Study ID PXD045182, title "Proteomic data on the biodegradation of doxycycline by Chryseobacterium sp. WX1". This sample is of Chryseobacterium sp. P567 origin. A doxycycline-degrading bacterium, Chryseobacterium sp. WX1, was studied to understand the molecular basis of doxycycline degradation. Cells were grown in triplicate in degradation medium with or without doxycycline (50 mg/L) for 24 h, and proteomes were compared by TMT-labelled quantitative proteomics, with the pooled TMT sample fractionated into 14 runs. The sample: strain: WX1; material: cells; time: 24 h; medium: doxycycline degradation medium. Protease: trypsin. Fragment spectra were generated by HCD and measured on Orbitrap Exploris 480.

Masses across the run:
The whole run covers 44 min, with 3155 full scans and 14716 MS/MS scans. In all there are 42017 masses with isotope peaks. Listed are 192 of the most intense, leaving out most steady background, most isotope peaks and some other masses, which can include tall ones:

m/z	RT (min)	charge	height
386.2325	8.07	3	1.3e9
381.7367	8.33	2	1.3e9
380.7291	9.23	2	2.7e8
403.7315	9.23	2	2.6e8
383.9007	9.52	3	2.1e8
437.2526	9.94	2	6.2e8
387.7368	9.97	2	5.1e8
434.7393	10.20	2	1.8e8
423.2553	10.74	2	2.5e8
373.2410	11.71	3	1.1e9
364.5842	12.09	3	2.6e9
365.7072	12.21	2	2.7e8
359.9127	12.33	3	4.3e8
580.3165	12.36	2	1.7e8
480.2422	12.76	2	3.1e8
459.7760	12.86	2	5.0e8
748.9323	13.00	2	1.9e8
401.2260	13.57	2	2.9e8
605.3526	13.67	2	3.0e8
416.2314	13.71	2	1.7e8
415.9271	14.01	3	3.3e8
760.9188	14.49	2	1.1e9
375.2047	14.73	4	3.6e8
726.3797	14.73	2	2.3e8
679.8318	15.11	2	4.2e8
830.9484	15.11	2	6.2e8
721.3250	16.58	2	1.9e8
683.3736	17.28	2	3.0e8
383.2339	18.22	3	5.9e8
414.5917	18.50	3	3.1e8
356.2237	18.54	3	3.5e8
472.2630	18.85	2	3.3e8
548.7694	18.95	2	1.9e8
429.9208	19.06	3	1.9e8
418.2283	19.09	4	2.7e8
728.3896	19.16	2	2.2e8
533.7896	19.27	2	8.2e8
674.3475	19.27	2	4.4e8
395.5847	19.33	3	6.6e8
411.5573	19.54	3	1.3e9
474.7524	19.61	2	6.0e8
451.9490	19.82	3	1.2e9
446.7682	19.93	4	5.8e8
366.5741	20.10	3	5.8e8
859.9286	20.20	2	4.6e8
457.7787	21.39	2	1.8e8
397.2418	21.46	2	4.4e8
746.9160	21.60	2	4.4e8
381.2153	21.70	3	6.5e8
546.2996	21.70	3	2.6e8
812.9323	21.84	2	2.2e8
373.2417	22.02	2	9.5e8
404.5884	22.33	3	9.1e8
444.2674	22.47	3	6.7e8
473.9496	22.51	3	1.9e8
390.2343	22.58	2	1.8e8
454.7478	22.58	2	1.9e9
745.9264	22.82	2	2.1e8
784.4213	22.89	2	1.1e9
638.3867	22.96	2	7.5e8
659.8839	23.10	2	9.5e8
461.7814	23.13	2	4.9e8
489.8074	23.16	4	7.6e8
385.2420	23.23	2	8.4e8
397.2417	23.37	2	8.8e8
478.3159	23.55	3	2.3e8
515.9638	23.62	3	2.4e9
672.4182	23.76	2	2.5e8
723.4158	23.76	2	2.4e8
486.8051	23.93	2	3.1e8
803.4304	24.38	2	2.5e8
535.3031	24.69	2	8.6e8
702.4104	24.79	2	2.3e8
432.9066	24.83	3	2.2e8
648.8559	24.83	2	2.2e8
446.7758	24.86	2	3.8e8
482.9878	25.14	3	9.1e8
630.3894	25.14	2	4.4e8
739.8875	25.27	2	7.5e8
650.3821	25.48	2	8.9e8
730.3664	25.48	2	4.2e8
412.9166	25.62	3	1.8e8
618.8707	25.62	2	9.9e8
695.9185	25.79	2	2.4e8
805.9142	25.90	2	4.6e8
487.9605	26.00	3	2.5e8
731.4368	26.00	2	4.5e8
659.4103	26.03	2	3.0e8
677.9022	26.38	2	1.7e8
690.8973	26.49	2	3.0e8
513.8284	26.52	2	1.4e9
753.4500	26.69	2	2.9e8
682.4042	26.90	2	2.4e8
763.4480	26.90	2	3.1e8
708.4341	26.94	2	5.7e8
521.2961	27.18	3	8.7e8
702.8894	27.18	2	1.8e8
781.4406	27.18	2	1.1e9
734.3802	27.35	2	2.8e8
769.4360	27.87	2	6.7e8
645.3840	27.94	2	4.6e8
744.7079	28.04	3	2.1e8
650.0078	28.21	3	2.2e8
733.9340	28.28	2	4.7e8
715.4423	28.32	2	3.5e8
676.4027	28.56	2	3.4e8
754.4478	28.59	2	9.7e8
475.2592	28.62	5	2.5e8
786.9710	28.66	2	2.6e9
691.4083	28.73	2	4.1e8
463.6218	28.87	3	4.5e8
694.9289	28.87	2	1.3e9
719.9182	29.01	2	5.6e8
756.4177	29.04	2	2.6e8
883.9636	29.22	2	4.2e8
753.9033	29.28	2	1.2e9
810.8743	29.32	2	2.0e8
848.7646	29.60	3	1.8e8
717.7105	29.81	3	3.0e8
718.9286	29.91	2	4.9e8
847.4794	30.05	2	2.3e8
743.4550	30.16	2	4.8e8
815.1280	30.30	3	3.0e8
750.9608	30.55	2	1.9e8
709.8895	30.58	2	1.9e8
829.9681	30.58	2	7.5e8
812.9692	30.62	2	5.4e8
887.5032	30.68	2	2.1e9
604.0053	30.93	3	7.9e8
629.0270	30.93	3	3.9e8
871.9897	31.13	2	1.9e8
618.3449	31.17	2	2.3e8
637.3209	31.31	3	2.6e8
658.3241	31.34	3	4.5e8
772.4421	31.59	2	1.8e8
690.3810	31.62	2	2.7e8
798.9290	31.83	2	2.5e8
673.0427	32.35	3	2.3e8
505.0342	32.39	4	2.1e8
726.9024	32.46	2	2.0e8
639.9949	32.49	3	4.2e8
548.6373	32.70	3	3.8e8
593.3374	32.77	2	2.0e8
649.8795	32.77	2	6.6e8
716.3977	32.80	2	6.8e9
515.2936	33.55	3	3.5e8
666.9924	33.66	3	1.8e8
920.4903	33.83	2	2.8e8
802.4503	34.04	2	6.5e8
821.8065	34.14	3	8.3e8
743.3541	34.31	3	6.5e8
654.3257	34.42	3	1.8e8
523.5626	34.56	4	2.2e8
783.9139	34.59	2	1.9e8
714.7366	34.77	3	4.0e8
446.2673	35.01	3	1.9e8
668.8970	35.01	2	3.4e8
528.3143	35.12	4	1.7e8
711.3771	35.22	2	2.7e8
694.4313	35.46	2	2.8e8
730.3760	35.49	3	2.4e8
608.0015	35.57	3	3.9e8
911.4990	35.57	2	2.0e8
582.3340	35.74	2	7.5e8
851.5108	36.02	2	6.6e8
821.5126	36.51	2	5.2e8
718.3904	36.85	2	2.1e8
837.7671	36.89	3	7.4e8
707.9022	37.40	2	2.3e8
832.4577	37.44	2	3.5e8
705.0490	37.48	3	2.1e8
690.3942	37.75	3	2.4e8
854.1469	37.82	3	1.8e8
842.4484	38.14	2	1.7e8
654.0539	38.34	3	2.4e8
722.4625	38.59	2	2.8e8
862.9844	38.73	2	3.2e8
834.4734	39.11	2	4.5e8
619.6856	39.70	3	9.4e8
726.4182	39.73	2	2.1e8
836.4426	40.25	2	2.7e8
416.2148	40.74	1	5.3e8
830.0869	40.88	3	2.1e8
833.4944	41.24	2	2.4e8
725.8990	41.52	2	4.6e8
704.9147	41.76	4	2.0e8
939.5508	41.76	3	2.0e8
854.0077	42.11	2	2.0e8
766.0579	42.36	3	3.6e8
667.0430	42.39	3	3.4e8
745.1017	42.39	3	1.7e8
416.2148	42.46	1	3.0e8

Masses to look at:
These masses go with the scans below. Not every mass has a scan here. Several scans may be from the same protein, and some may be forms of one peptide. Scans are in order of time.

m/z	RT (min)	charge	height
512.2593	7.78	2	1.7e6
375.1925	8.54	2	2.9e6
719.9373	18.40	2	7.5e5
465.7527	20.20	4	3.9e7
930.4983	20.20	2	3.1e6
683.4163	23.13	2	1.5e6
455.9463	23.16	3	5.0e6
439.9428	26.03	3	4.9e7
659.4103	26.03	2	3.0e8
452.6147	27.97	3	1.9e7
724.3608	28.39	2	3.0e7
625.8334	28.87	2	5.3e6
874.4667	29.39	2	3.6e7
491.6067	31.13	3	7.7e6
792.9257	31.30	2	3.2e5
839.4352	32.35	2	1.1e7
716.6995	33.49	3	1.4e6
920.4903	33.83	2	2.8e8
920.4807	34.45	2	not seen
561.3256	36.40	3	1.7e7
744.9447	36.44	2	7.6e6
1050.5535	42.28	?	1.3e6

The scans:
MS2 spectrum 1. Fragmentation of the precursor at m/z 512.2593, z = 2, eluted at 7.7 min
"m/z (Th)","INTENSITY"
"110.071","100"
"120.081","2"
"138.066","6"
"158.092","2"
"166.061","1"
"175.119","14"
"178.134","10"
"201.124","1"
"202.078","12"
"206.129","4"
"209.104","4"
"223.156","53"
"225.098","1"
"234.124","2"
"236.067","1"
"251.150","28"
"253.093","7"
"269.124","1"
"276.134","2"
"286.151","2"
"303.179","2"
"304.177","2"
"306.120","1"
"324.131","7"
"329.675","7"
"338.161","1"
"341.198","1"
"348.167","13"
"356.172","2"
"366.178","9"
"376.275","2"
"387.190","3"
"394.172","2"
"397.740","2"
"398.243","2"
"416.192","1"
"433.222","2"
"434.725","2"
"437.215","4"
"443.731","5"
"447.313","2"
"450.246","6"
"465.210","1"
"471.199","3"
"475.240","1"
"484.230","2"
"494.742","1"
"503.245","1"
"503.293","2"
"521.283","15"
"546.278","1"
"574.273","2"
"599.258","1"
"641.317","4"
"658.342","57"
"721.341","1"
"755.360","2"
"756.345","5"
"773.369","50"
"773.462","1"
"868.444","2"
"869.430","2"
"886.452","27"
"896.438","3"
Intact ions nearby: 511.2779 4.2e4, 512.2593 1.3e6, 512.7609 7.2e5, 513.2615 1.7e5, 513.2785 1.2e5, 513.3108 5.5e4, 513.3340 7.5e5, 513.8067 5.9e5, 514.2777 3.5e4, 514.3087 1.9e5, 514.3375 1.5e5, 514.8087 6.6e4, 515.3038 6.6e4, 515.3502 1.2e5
Sequence: HLDHAFQR, 99%
Protein: Ribosome-recycling factor (frr, A0A411DTN5, Chryseobacterium indologenes)
Labelled peaks: H immonium 110.071; y5 658.342; a2 223.156; y6 773.369; b2 251.150; y7 886.452; y4 521.283; y1 175.119; b3-H2O 348.167; b3 366.178; internal DH 253.093; y5++ 329.675; internal DHA 324.131; y3 450.246; y6-NH3 756.345; y7++ 443.731; internal HA 209.104; y5-NH3 641.317; internal LDHA 437.215; y6++ 387.190; internal DHAF 471.199; y2 303.179; y3-NH3 433.222; y6-H2O 755.360; y7-NH3 869.430; b5 574.273; y1-NH3 158.092; y2-NH3 286.151; y7-H2O++ 434.725; F immonium 120.081; internal HAFQ 484.230; y7-H2O 868.444; internal FQ 276.134; internal HAF 356.172; internal DH-CO 225.098; b6 721.341; a5 546.278

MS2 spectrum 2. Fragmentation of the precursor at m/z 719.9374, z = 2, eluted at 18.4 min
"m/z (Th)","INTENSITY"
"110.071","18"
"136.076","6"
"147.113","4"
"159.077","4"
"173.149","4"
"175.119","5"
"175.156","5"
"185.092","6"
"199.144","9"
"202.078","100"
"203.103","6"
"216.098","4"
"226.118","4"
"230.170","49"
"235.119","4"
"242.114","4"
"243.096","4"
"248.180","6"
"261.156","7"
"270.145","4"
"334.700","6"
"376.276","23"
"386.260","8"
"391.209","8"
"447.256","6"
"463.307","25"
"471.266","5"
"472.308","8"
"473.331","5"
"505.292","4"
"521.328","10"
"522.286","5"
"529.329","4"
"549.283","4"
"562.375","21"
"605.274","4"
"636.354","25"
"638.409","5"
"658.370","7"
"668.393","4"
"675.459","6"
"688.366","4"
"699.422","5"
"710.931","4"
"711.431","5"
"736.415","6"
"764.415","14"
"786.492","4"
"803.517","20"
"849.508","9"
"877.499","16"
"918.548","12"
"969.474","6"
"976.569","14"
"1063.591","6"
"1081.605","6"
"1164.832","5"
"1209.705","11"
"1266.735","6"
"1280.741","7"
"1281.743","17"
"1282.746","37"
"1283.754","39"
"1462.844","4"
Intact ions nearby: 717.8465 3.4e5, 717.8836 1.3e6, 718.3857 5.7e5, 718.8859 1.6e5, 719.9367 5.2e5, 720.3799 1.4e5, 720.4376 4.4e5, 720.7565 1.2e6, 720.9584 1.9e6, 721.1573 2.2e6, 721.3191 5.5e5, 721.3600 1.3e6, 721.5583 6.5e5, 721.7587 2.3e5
Sequence: YK[TMT6plex]DQIVSK[TMT6plex], 99%
Protein: YtxH domain-containing protein (EU348_22025, A0A411DTI9, Chryseobacterium indologenes)
Labelled peaks: whole tag 230.170; y2 463.307; b3 636.354; y1 376.276; y3 562.375; y5 803.517; b5 877.499; b4 764.415; b6 976.569; y6 918.548; b2 521.328; a5 849.508; b7 1063.591; y4 675.459; Y immonium 136.076; a4 736.415; p-NH3++ 711.431; y7++ 638.409; y5-NH3 786.492; p-H2O++ 710.931

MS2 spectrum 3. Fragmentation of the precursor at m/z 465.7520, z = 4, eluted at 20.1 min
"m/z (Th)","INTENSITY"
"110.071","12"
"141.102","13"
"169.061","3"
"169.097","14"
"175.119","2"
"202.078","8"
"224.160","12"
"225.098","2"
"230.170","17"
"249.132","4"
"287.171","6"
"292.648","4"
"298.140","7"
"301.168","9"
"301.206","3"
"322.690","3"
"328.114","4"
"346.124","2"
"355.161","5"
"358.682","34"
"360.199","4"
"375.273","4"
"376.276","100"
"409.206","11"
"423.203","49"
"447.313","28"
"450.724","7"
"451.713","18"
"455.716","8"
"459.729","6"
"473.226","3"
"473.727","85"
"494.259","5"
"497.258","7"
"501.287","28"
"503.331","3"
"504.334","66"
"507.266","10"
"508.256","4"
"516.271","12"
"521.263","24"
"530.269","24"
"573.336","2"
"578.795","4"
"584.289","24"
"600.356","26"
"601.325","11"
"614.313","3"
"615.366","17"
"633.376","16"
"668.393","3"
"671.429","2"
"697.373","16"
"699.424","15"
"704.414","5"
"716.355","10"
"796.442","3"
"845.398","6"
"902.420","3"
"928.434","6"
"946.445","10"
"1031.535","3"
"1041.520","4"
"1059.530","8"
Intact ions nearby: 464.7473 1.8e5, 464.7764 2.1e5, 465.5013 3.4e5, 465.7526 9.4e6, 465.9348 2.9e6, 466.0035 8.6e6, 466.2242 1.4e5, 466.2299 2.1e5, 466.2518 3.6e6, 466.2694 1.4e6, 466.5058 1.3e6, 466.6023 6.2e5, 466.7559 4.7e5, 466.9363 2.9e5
Sequence: [TMT6plex]-AYHDETLPAEGAK[TMT6plex], 99%
Protein: Phosphomethylpyrimidine synthase (thiC, A0AAD1DWB7, Chryseobacterium indologenes)
Labelled peaks: y1 376.276; b6++ 473.727; y3 504.334; b5++ 423.203; b4++ 358.682; y2 447.313; b7++ 530.269; b7-H2O++ 521.263; whole tag 230.170; y4-H2O 615.366; y4 633.376; internal PA 169.097; internal PA-CO 141.102; H immonium 110.071; y2++ 224.160; b3 601.325; b6 946.445; b4 716.355; b3++ 301.168; b7 1059.530; internal PAE 298.140; b6-H2O 928.434; b5 845.398; y5 704.414; internal PAEG 355.161; b7-H2O 1041.520; internal DET-H2O 328.114; b8++ 578.795; a7 1031.535; b9++ 614.313; b1 301.206; a3 573.336; internal DET 346.124

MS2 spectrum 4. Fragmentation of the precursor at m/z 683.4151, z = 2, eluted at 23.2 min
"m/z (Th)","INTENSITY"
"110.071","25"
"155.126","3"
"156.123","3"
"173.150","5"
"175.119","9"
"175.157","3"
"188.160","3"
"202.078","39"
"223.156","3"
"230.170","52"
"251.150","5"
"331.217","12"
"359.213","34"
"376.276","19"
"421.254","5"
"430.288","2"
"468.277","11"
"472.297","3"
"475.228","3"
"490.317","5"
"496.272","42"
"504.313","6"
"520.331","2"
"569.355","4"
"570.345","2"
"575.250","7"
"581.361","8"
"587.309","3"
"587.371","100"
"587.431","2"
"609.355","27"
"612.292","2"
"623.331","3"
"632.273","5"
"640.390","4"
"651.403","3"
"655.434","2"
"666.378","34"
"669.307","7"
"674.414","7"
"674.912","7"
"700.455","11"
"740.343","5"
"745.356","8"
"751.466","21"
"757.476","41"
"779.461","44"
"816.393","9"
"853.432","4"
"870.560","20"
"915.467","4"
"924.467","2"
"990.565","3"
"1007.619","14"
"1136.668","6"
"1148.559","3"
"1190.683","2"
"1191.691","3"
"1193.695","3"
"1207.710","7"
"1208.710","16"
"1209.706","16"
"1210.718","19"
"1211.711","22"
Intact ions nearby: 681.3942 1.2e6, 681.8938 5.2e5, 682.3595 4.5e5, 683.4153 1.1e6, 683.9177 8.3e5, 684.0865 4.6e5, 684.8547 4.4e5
Sequence: [TMT6plex]-EHLGLPNK[TMT6plex], 99%
Protein: Phosphomethylpyrimidine synthase (thiC, A0AAD1DWB7, Chryseobacterium indologenes)
Labelled peaks: y3 587.371; whole tag 230.170; b5 779.461; b2 496.272; y5 757.476; b1 359.213; b4 666.378; b3 609.355; H immonium 110.071; a5 751.466; y6 870.560; y1 376.276; y7 1007.619; a1 331.217; y4 700.455; a2 468.277; a3 581.361; p-H2O++ M+1 674.912; p-H2O++ 674.414; y7++ 504.313; internal HLGL 421.254; y2 490.317; internal HL 251.150; internal HL-CO 223.156; b7 990.565; y3-NH3 570.345

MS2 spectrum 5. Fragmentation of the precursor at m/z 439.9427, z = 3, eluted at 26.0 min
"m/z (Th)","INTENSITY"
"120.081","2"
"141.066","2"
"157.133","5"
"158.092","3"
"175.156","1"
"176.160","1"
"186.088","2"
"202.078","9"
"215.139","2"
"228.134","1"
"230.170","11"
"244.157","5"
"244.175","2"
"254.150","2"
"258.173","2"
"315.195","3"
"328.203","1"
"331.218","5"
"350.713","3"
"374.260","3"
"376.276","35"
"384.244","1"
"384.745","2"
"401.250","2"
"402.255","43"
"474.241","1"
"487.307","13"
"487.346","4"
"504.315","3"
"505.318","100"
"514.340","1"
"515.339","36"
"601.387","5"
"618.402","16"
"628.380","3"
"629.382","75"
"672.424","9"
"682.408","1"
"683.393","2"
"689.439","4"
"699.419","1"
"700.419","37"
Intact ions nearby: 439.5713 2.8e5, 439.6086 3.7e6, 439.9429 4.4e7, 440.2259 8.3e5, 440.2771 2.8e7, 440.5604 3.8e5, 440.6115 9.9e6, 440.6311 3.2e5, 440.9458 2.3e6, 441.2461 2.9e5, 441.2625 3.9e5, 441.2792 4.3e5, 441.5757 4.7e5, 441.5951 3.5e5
Sequence: [TMT6plex]-TAINAIEK[TMT6plex], 99%
Protein: Ribosome-recycling factor (frr, A0A411DTN5, Chryseobacterium indologenes)
Labelled peaks: y2 505.318; b4 629.382; b2 402.255; b5 700.419; b3 515.339; y1 376.276; y3 618.402; y2-H2O 487.307; whole tag 230.170; a5 672.424; b1 331.218; a4 601.387; y2-H2O++ 244.157; y4 689.439; a3 487.346; a2 374.260; internal NA-CO 158.092; internal NA 186.088; b5-NH3 683.393; internal IN 228.134; b2-H2O 384.244; b5-H2O 682.408

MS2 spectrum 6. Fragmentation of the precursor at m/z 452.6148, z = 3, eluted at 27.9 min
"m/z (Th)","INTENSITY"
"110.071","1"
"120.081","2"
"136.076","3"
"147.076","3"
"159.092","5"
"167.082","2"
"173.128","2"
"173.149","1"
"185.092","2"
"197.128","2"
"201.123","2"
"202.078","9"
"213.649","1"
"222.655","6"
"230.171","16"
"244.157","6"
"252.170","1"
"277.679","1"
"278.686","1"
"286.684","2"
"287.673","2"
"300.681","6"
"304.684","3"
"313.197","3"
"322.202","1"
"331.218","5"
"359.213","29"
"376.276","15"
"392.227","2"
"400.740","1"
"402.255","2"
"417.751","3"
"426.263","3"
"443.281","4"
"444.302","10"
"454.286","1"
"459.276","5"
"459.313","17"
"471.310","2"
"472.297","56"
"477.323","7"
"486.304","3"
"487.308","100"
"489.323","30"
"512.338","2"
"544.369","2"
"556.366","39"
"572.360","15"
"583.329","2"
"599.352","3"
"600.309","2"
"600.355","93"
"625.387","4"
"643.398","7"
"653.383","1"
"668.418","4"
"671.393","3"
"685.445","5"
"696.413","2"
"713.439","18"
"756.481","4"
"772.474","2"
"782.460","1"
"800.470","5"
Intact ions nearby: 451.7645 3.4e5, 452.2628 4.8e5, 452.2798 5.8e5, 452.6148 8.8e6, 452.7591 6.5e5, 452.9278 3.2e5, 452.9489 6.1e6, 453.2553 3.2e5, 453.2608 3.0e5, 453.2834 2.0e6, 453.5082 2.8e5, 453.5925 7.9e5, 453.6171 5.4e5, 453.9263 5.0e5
Sequence: [TMT6plex]-EIQLSPT[Dehydrated]K[TMT6plex], 85%
Protein: Phosphomethylpyrimidine synthase (thiC, A0AAD1DWB7, Chryseobacterium indologenes)
Labelled peaks: b3 600.355; b2 472.297; y3 556.366; b1 359.213; b4 713.439; y2 459.313; whole tag 230.171; a3 572.360; y1 376.276; a2 444.302; y4 643.398; a1 331.218; a4 685.445; b5 800.470; y5 756.481; y4-H2O 625.387; y4-H2O++ 313.197; internal LS 201.123; b4-NH3 696.413; internal SP 185.092; b3-NH3 583.329; internal SP-H2O 167.082; a5 772.474; internal LS-CO 173.128; b2-H2O 454.286; b5-H2O 782.460; y4++ 322.202; y3++ 278.686

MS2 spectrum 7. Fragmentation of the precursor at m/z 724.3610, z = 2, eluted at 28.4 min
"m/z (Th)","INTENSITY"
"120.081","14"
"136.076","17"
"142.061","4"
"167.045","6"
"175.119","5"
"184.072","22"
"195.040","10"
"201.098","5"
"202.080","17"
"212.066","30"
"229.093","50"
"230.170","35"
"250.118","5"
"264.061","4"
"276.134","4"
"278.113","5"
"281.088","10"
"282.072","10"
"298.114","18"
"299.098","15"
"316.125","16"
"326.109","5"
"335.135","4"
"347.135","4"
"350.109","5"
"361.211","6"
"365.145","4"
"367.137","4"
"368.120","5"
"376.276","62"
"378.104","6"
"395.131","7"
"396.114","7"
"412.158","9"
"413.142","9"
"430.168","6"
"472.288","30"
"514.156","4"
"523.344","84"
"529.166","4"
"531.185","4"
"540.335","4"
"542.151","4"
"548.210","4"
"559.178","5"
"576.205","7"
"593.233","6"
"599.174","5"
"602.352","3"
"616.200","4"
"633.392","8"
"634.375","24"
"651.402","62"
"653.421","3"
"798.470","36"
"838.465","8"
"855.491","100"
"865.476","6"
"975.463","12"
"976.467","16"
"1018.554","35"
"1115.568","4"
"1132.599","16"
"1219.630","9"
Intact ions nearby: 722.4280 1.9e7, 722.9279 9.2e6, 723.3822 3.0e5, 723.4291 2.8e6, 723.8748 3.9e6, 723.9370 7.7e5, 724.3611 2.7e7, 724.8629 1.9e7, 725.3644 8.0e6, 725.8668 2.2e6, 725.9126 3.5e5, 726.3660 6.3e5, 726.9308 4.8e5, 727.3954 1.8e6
Sequence: NNSNYGFQFK[TMT6plex], 99%
Protein: Membrane protein insertase YidC (yidC, A0A411DKB3, Chryseobacterium indologenes)
Labelled peaks: y5 855.491; y2 523.344; y1 376.276; y3 651.402; b2 229.093; y4 798.470; y6 1018.554; whole tag 230.170; b2-NH3 212.066; y3-NH3 634.375; internal NS-H2O 184.072; b3-H2O 298.114; Y immonium 136.076; internal NS 202.080; b3 316.125; y7 1132.599; b3-NH3 299.098; F immonium 120.081; y8 1219.630; b4-NH3 413.142; b4-H2O 412.158; y5-NH3 838.465; y3-H2O 633.392; b5-NH3 576.205; b5 593.233; b4 430.168; internal NY 278.113; a2 201.098; internal NY-CO 250.118; internal FQ 276.134; internal SNY-H2O 347.135; internal NYG 335.135; internal SNY 365.145; y7-NH3 1115.568

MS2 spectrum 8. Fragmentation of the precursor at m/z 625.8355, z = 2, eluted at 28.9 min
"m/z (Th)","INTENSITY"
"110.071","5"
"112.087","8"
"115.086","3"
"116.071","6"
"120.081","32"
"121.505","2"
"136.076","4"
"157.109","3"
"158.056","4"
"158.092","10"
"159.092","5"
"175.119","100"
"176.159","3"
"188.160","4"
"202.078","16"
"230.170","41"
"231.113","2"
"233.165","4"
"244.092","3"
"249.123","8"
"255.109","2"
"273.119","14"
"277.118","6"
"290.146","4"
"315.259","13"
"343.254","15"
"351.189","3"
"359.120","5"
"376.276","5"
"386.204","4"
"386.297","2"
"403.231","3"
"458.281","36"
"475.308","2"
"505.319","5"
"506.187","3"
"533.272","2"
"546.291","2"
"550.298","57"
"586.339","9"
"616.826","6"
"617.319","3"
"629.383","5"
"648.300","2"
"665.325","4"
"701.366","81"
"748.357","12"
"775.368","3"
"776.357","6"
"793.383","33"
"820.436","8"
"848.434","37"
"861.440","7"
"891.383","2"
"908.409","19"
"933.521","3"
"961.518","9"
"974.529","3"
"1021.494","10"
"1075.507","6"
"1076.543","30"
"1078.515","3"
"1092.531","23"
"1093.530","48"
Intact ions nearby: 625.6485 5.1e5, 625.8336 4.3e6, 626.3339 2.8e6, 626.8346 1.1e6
Sequence: [TMT6plex]-IDQDFIDR, 99%
Protein: RsmB/NOP family class I SAM-dependent RNA methyltransferase (EU348_15360, A0A411DQ27, Chryseobacterium indologenes)
Labelled peaks: y1 175.119; b4 701.366; y4 550.298; whole tag 230.170; b5 848.434; b2 458.281; y6 793.383; F immonium 120.081; b7 1076.543; y7 908.409; b1 343.254; y2-NH3 273.119; a1 315.259; y1-NH3 158.092; b6 961.518; b3 586.339; a5 820.436; R-NH3 immonium 112.087; p-H2O++ 616.826; y6-NH3 776.357; internal DQD 359.120; y2 290.146; y5 665.325; y3-NH3 386.204; a6 933.521; p-NH3++ 617.319; internal DQ 244.092; y6-H2O 775.368; y3 403.231; internal DQDF 506.187; y1-H2O 157.109; y4-NH3 533.272; y5-NH3 648.300; y7-NH3 891.383

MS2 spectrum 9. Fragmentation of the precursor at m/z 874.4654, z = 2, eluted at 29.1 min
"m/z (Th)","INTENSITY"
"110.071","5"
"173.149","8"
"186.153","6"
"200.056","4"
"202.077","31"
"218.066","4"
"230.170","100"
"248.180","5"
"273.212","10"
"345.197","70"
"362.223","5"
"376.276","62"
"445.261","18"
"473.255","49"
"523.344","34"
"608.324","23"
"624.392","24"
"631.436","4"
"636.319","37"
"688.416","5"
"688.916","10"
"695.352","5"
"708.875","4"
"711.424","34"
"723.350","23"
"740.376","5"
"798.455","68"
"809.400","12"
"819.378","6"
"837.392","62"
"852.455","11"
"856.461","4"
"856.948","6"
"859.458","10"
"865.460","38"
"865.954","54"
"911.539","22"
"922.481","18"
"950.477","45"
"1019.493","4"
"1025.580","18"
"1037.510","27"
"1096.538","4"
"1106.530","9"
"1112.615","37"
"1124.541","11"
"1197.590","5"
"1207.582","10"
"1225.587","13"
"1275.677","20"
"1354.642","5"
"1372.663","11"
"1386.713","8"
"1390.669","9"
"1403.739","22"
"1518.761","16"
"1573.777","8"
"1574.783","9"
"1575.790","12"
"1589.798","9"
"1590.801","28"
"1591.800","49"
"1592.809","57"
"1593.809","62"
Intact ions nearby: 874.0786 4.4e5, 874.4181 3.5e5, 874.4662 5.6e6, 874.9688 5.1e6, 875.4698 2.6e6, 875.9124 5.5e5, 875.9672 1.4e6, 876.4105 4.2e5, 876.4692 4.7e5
Sequence: [TMT6plex]-DQYSNISSTFK[TMT6plex], 99%
Protein: YtxH domain-containing protein (EU348_22025, A0A411DTI9, Chryseobacterium indologenes)
Labelled peaks: whole tag 230.170; b1 345.197; y5 798.455; y1 376.276; b5 837.392; p-NH3++ 865.954; b2 473.255; b6 950.477; p-H2O++ 865.460; b3 636.319; y8 1112.615; y2 523.344; y4 711.424; b7 1037.510; y3 624.392; b4 723.350; a3 608.324; y10 1403.739; y6 911.539; y9 1275.677; y7 1025.580; a6 922.481; a2 445.261; b9 1225.587; a5 809.400; b8 1124.541; b10 1372.663; b9-H2O 1207.582; b8-H2O 1106.530; y10-NH3 1386.713; b5-H2O 819.378; a9 1197.590; a4 695.352; b10-H2O 1354.642; b7-H2O 1019.493

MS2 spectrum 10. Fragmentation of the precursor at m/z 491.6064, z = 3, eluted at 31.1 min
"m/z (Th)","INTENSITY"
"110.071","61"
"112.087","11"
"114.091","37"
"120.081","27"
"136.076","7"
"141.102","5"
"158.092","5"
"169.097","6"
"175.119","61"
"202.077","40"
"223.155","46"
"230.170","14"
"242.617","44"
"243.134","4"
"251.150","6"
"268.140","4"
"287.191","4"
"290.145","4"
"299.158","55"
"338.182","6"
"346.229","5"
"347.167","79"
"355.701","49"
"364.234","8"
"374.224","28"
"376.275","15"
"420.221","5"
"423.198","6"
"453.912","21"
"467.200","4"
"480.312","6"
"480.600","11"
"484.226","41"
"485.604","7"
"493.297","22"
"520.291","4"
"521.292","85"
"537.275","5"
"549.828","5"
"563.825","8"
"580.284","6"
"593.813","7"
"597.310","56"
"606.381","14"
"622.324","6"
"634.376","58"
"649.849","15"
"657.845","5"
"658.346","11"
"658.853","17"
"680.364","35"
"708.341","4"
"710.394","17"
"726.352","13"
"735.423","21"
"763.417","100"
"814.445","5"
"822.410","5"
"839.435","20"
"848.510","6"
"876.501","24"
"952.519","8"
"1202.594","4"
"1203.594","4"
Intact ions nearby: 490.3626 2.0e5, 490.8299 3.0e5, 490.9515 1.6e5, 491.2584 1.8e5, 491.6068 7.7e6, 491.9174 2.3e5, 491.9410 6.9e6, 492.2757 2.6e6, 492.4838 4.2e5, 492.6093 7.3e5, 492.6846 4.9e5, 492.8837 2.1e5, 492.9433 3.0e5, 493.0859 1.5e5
Sequence: no peptide assigned

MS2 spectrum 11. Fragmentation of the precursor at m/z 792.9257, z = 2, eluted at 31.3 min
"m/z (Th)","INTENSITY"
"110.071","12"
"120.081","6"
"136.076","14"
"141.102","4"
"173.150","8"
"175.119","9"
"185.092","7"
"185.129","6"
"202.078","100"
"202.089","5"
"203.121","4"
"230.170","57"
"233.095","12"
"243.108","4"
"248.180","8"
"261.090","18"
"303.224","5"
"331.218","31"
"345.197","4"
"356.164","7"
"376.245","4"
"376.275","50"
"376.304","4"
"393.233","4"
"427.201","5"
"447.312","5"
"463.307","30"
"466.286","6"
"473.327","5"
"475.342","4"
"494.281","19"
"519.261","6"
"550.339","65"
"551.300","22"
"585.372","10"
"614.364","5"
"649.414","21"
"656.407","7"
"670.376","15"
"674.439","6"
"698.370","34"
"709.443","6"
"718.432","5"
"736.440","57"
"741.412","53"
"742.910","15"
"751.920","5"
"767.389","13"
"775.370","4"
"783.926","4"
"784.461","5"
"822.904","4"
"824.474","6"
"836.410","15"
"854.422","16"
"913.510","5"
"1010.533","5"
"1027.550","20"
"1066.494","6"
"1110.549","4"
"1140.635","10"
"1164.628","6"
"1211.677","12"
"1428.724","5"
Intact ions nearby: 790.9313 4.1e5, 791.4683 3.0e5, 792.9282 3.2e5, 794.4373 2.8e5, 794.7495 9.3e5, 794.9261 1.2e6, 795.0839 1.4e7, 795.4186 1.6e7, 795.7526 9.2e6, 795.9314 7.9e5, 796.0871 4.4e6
Sequence: EMIALNEQAPTVLR, 90%
Protein: RsmB/NOP family class I SAM-dependent RNA methyltransferase (EU348_15360, A0A411DQ27, Chryseobacterium indologenes)
Labelled peaks: y9 1027.550; b2 261.090; y11 1211.677; a2 233.095; y5 585.372; y10 1140.635; y1 175.119; y6 656.407; b3-H2O 356.164; y9-NH3 1010.533; y8 913.510; y7 784.461; b4-H2O 427.201; p-H2O++ 783.926

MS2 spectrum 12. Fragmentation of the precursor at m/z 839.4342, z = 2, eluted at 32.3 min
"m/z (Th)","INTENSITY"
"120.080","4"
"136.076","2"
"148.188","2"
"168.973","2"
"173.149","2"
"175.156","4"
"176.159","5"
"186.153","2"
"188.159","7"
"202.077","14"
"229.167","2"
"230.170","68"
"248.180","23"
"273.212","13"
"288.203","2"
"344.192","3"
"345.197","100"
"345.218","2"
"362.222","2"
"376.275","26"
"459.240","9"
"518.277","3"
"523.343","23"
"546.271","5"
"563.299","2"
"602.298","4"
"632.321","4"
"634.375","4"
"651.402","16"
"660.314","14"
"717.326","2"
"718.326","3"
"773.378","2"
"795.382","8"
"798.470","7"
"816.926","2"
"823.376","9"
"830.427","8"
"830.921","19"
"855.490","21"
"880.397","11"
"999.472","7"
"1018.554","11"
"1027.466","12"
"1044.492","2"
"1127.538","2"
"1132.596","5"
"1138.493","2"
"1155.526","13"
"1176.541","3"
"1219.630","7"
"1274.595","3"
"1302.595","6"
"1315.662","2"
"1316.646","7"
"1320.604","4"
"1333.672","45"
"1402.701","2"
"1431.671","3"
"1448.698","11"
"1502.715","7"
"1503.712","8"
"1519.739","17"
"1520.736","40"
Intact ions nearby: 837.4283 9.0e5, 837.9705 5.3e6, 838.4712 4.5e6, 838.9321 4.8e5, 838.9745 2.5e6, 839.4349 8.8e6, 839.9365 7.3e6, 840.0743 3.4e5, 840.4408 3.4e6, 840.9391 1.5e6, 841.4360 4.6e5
Compared with scan 7, this peptide measures about 230.15 Da heavier. Recurring here: scan 7's y1, y2, y3, y4, y5, y6, y7 and y8. Moved by the same mass: scan 7's b2 to 459.240, b3 to 546.271, b4 to 660.314, b5 to 823.376.
Sequence: [TMT6plex]-N[Deamidated]NSNYGFQFK[TMT6plex], 99%
Protein: Membrane protein insertase YidC (yidC, A0A411DKB3, Chryseobacterium indologenes)
Labelled peaks: b1 345.197; whole tag 230.170; y9 1333.672; y1 376.275; y2 523.343; y5 855.490; p-NH3++ 830.921; y3 651.402; b4 660.314; b8 1155.526; b7 1027.466; y6 1018.554; b6 880.397; b5 823.376; b2 459.240; a5 795.382; p-H2O++ 830.427; y4 798.470; y8 1219.630; y9-NH3 1316.646; a7 999.472; b9 1302.595; y7 1132.596; b3 546.271; F immonium 120.080; a4 632.321; y3-NH3 634.375; a9 1274.595; a3 518.277; a8 1127.538; Y immonium 136.076; y9-H2O 1315.662; b8-NH3 1138.493

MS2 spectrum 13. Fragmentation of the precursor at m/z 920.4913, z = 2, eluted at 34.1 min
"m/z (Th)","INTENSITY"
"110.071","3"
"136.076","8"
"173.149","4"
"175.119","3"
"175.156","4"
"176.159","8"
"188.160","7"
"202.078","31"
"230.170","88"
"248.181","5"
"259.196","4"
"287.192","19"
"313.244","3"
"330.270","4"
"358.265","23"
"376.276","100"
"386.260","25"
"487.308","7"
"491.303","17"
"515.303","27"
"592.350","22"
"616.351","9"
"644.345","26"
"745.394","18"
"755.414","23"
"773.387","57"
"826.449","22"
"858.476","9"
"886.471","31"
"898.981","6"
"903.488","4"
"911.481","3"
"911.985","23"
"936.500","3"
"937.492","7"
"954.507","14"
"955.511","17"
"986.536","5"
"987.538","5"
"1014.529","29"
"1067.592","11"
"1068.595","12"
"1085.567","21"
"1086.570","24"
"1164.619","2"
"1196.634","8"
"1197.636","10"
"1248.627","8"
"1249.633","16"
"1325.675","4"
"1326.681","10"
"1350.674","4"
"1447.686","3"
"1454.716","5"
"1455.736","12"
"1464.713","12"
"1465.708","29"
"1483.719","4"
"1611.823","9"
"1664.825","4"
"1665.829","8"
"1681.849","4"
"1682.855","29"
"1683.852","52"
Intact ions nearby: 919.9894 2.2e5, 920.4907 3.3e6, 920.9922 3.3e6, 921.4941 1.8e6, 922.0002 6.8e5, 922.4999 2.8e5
Sequence: [TMT6plex]-GVEEEIQAYTDK[TMT6plex], 99%
Protein: Ribosome-recycling factor (frr, A0A411DTN5, Chryseobacterium indologenes)
Labelled peaks: y1 376.276; whole tag 230.170; b5 773.387; b6 886.471; b7 1014.529; b3 515.303; b4 644.345; b2 386.260; b8 M+1 1086.570; p-NH3++ 911.985; y4 755.414; a2 358.265; y3 592.350; y5 826.449; b8 1085.567; b1 287.192; a5 745.394; y2 491.303; y6 954.507; y7 M+1 1068.595; b11 1464.713; y7 1067.592; y8 M+1 1197.636; a4 616.351; a6 858.476; b9 1248.627; y8 1196.634; Y immonium 136.076; a3 487.308; y10 1454.716; a7 M+1 987.538; a7 986.536; y9 1325.675; a1 259.196; p-H2O++ 911.481; b11-NH3 1447.686; y6-H2O 936.500

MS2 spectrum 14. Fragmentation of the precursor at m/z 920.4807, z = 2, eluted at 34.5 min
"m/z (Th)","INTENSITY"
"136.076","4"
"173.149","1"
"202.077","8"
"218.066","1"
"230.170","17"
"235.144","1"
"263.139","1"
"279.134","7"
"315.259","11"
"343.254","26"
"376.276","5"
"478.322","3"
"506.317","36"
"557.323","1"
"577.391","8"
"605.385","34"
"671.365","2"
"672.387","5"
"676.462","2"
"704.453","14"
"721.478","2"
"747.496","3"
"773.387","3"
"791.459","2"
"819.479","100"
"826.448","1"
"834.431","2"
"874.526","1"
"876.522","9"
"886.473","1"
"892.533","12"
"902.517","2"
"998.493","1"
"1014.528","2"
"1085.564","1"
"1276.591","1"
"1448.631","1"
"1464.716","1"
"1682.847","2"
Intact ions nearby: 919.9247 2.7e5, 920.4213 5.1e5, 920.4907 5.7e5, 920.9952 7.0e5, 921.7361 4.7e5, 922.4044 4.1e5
Same precursor as scan 13 and at about the same time. Shared peaks include scan 13's b5, b6, b7, b8, b11, y1 and y5.
Sequence: [TMT6plex]-GVEEEIQAYTDK[TMT6plex], 55%
Protein: Ribosome-recycling factor (frr, A0A411DTN5, Chryseobacterium indologenes), if the peptide is right
Labelled peaks: whole tag 230.170; y1 376.276; Y immonium 136.076; b5 773.387; b7 1014.528; b6 886.473; b8 1085.564; y5 826.448; b11 1464.716

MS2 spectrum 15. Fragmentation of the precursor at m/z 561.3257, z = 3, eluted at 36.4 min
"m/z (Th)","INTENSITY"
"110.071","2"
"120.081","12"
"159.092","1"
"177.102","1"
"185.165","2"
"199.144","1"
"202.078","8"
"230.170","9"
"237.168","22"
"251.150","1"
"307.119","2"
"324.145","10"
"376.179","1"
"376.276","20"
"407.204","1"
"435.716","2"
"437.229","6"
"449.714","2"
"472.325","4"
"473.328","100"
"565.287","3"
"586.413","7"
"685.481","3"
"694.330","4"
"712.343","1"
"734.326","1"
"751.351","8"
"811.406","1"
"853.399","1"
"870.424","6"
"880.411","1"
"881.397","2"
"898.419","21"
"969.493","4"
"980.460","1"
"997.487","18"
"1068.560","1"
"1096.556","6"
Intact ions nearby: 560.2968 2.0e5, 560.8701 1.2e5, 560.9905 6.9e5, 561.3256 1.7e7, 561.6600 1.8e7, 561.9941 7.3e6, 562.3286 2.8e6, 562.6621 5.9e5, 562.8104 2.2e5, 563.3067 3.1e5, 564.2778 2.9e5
Sequence: WHLQEGFVVIPK[TMT6plex], 99%
Protein: Aldo/keto reductase (EU348_11610, A0A411DNB4, Chryseobacterium indologenes)
Labelled peaks: y2 473.328; y2++ 237.168; b7 898.419; y1 376.276; b8 997.487; F immonium 120.081; b2 324.145; whole tag 230.170; b6 751.351; y3 586.413; a7 870.424; b3 437.229; b9 1096.556; b5 694.330; a8 969.493; b4 565.287; y4 685.481; H immonium 110.071; b7++ 449.714; b7-NH3 881.397; W immonium 159.092; b6++ 376.179; b8-NH3 980.460; a9 1068.560; internal HL 251.150; internal VV 199.144; b7-H2O 880.411; b6-NH3 734.326

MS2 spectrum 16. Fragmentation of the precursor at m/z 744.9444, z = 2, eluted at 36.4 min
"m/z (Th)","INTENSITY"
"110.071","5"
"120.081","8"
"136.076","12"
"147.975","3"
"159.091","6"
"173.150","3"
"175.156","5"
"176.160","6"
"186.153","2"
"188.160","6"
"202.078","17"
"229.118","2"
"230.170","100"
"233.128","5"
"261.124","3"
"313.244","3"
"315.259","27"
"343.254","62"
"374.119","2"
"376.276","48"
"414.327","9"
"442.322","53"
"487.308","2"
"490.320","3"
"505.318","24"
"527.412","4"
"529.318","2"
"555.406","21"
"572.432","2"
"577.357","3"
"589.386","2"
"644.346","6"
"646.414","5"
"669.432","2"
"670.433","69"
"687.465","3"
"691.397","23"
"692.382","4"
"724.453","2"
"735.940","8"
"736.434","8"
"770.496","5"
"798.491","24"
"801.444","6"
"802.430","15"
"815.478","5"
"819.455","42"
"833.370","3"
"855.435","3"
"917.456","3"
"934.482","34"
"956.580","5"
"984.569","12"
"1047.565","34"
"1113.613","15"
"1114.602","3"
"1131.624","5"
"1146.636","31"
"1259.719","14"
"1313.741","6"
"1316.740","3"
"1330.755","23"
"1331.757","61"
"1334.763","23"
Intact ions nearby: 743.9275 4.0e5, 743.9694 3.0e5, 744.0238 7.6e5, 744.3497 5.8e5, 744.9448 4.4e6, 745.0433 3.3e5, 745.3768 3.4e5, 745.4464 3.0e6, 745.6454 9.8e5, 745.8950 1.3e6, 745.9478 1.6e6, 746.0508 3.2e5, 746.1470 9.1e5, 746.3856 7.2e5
Sequence: [TMT6plex]-LVIDQWEK[TMT6plex], 99%
Protein: Beta-glucosidase (EU348_10015, A0A411DMA9, Chryseobacterium indologenes)
Labelled peaks: whole tag 230.170; b4 670.433; b1 343.254; b2 442.322; y1 376.276; y4 819.455; y5 934.482; y6 1047.565; y7 1146.636; a1 315.259; b5 798.491; y2 505.318; y3 691.397; b3 555.406; b7 1113.613; y4-NH3 802.430; b6 984.569; a2 414.327; p-NH3++ 736.434; p-H2O++ 735.940; W immonium 159.091; y4-H2O 801.444; a6 956.580; a5 770.496; a3 527.412; y5-NH3 917.456; y2-H2O 487.308; internal ID 229.118

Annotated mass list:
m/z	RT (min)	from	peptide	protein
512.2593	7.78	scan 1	HLDHAFQR	frr
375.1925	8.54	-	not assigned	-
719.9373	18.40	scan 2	YK[TMT6plex]DQIVSK[TMT6plex]	YtxH domain-containing protein (A0A411DTI9)
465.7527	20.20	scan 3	[TMT6plex]-AYHDETLPAEGAK[TMT6plex]	thiC
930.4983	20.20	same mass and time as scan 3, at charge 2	[TMT6plex]-AYHDETLPAEGAK[TMT6plex]	thiC
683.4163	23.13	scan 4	[TMT6plex]-EHLGLPNK[TMT6plex]	thiC
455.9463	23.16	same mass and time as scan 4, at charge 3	[TMT6plex]-EHLGLPNK[TMT6plex]	thiC
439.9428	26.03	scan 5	[TMT6plex]-TAINAIEK[TMT6plex]	frr
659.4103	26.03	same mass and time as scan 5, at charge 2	[TMT6plex]-TAINAIEK[TMT6plex]	frr
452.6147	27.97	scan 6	[TMT6plex]-EIQLSPT[Dehydrated]K[TMT6plex]	thiC
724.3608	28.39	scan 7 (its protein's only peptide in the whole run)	NNSNYGFQFK[TMT6plex]	yidC (rests on one peptide)
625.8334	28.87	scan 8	[TMT6plex]-IDQDFIDR	RsmB/NOP family class I SAM-dependent RNA methyltransferase (A0A411DQ27)
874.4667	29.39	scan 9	[TMT6plex]-DQYSNISSTFK[TMT6plex]	YtxH domain-containing protein (A0A411DTI9)
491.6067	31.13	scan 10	not assigned	-
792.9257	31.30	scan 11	EMIALNEQAPTVLR	RsmB/NOP family class I SAM-dependent RNA methyltransferase (A0A411DQ27)
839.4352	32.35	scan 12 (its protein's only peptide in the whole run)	[TMT6plex]-N[Deamidated]NSNYGFQFK[TMT6plex]	yidC (rests on one peptide)
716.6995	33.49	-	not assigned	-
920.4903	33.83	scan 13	[TMT6plex]-GVEEEIQAYTDK[TMT6plex]	frr
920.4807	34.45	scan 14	[TMT6plex]-GVEEEIQAYTDK[TMT6plex] (uncertain)	frr, if the peptide is right
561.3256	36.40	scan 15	WHLQEGFVVIPK[TMT6plex]	Aldo/keto reductase (A0A411DNB4)
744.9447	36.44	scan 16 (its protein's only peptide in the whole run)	[TMT6plex]-LVIDQWEK[TMT6plex]	Beta-glucosidase (A0A411DMA9) (rests on one peptide)
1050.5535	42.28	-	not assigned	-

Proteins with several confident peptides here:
- Scans 1, 5 and 13: 3 peptides of Ribosome-recycling factor (frr, A0A411DTN5, Chryseobacterium indologenes). These scans cover residues 21-28, 75-82 and 154-165 of its 184 residues. Scan 14 may belong here too.
- Scans 2 and 9: 2 peptides of YtxH domain-containing protein (EU348_22025, A0A411DTI9, Chryseobacterium indologenes). These scans cover residues 65-75 and 92-99 of its 116 residues.
- Scans 3, 4 and 6: 3 peptides of Phosphomethylpyrimidine synthase (thiC, A0AAD1DWB7, Chryseobacterium indologenes). These scans cover residues 31-38, 482-489 and 546-558 of its 603 residues.
- Scans 8 and 11: 2 peptides of RsmB/NOP family class I SAM-dependent RNA methyltransferase (EU348_15360, A0A411DQ27, Chryseobacterium indologenes). These scans cover residues 142-155 and 320-327 of its 401 residues.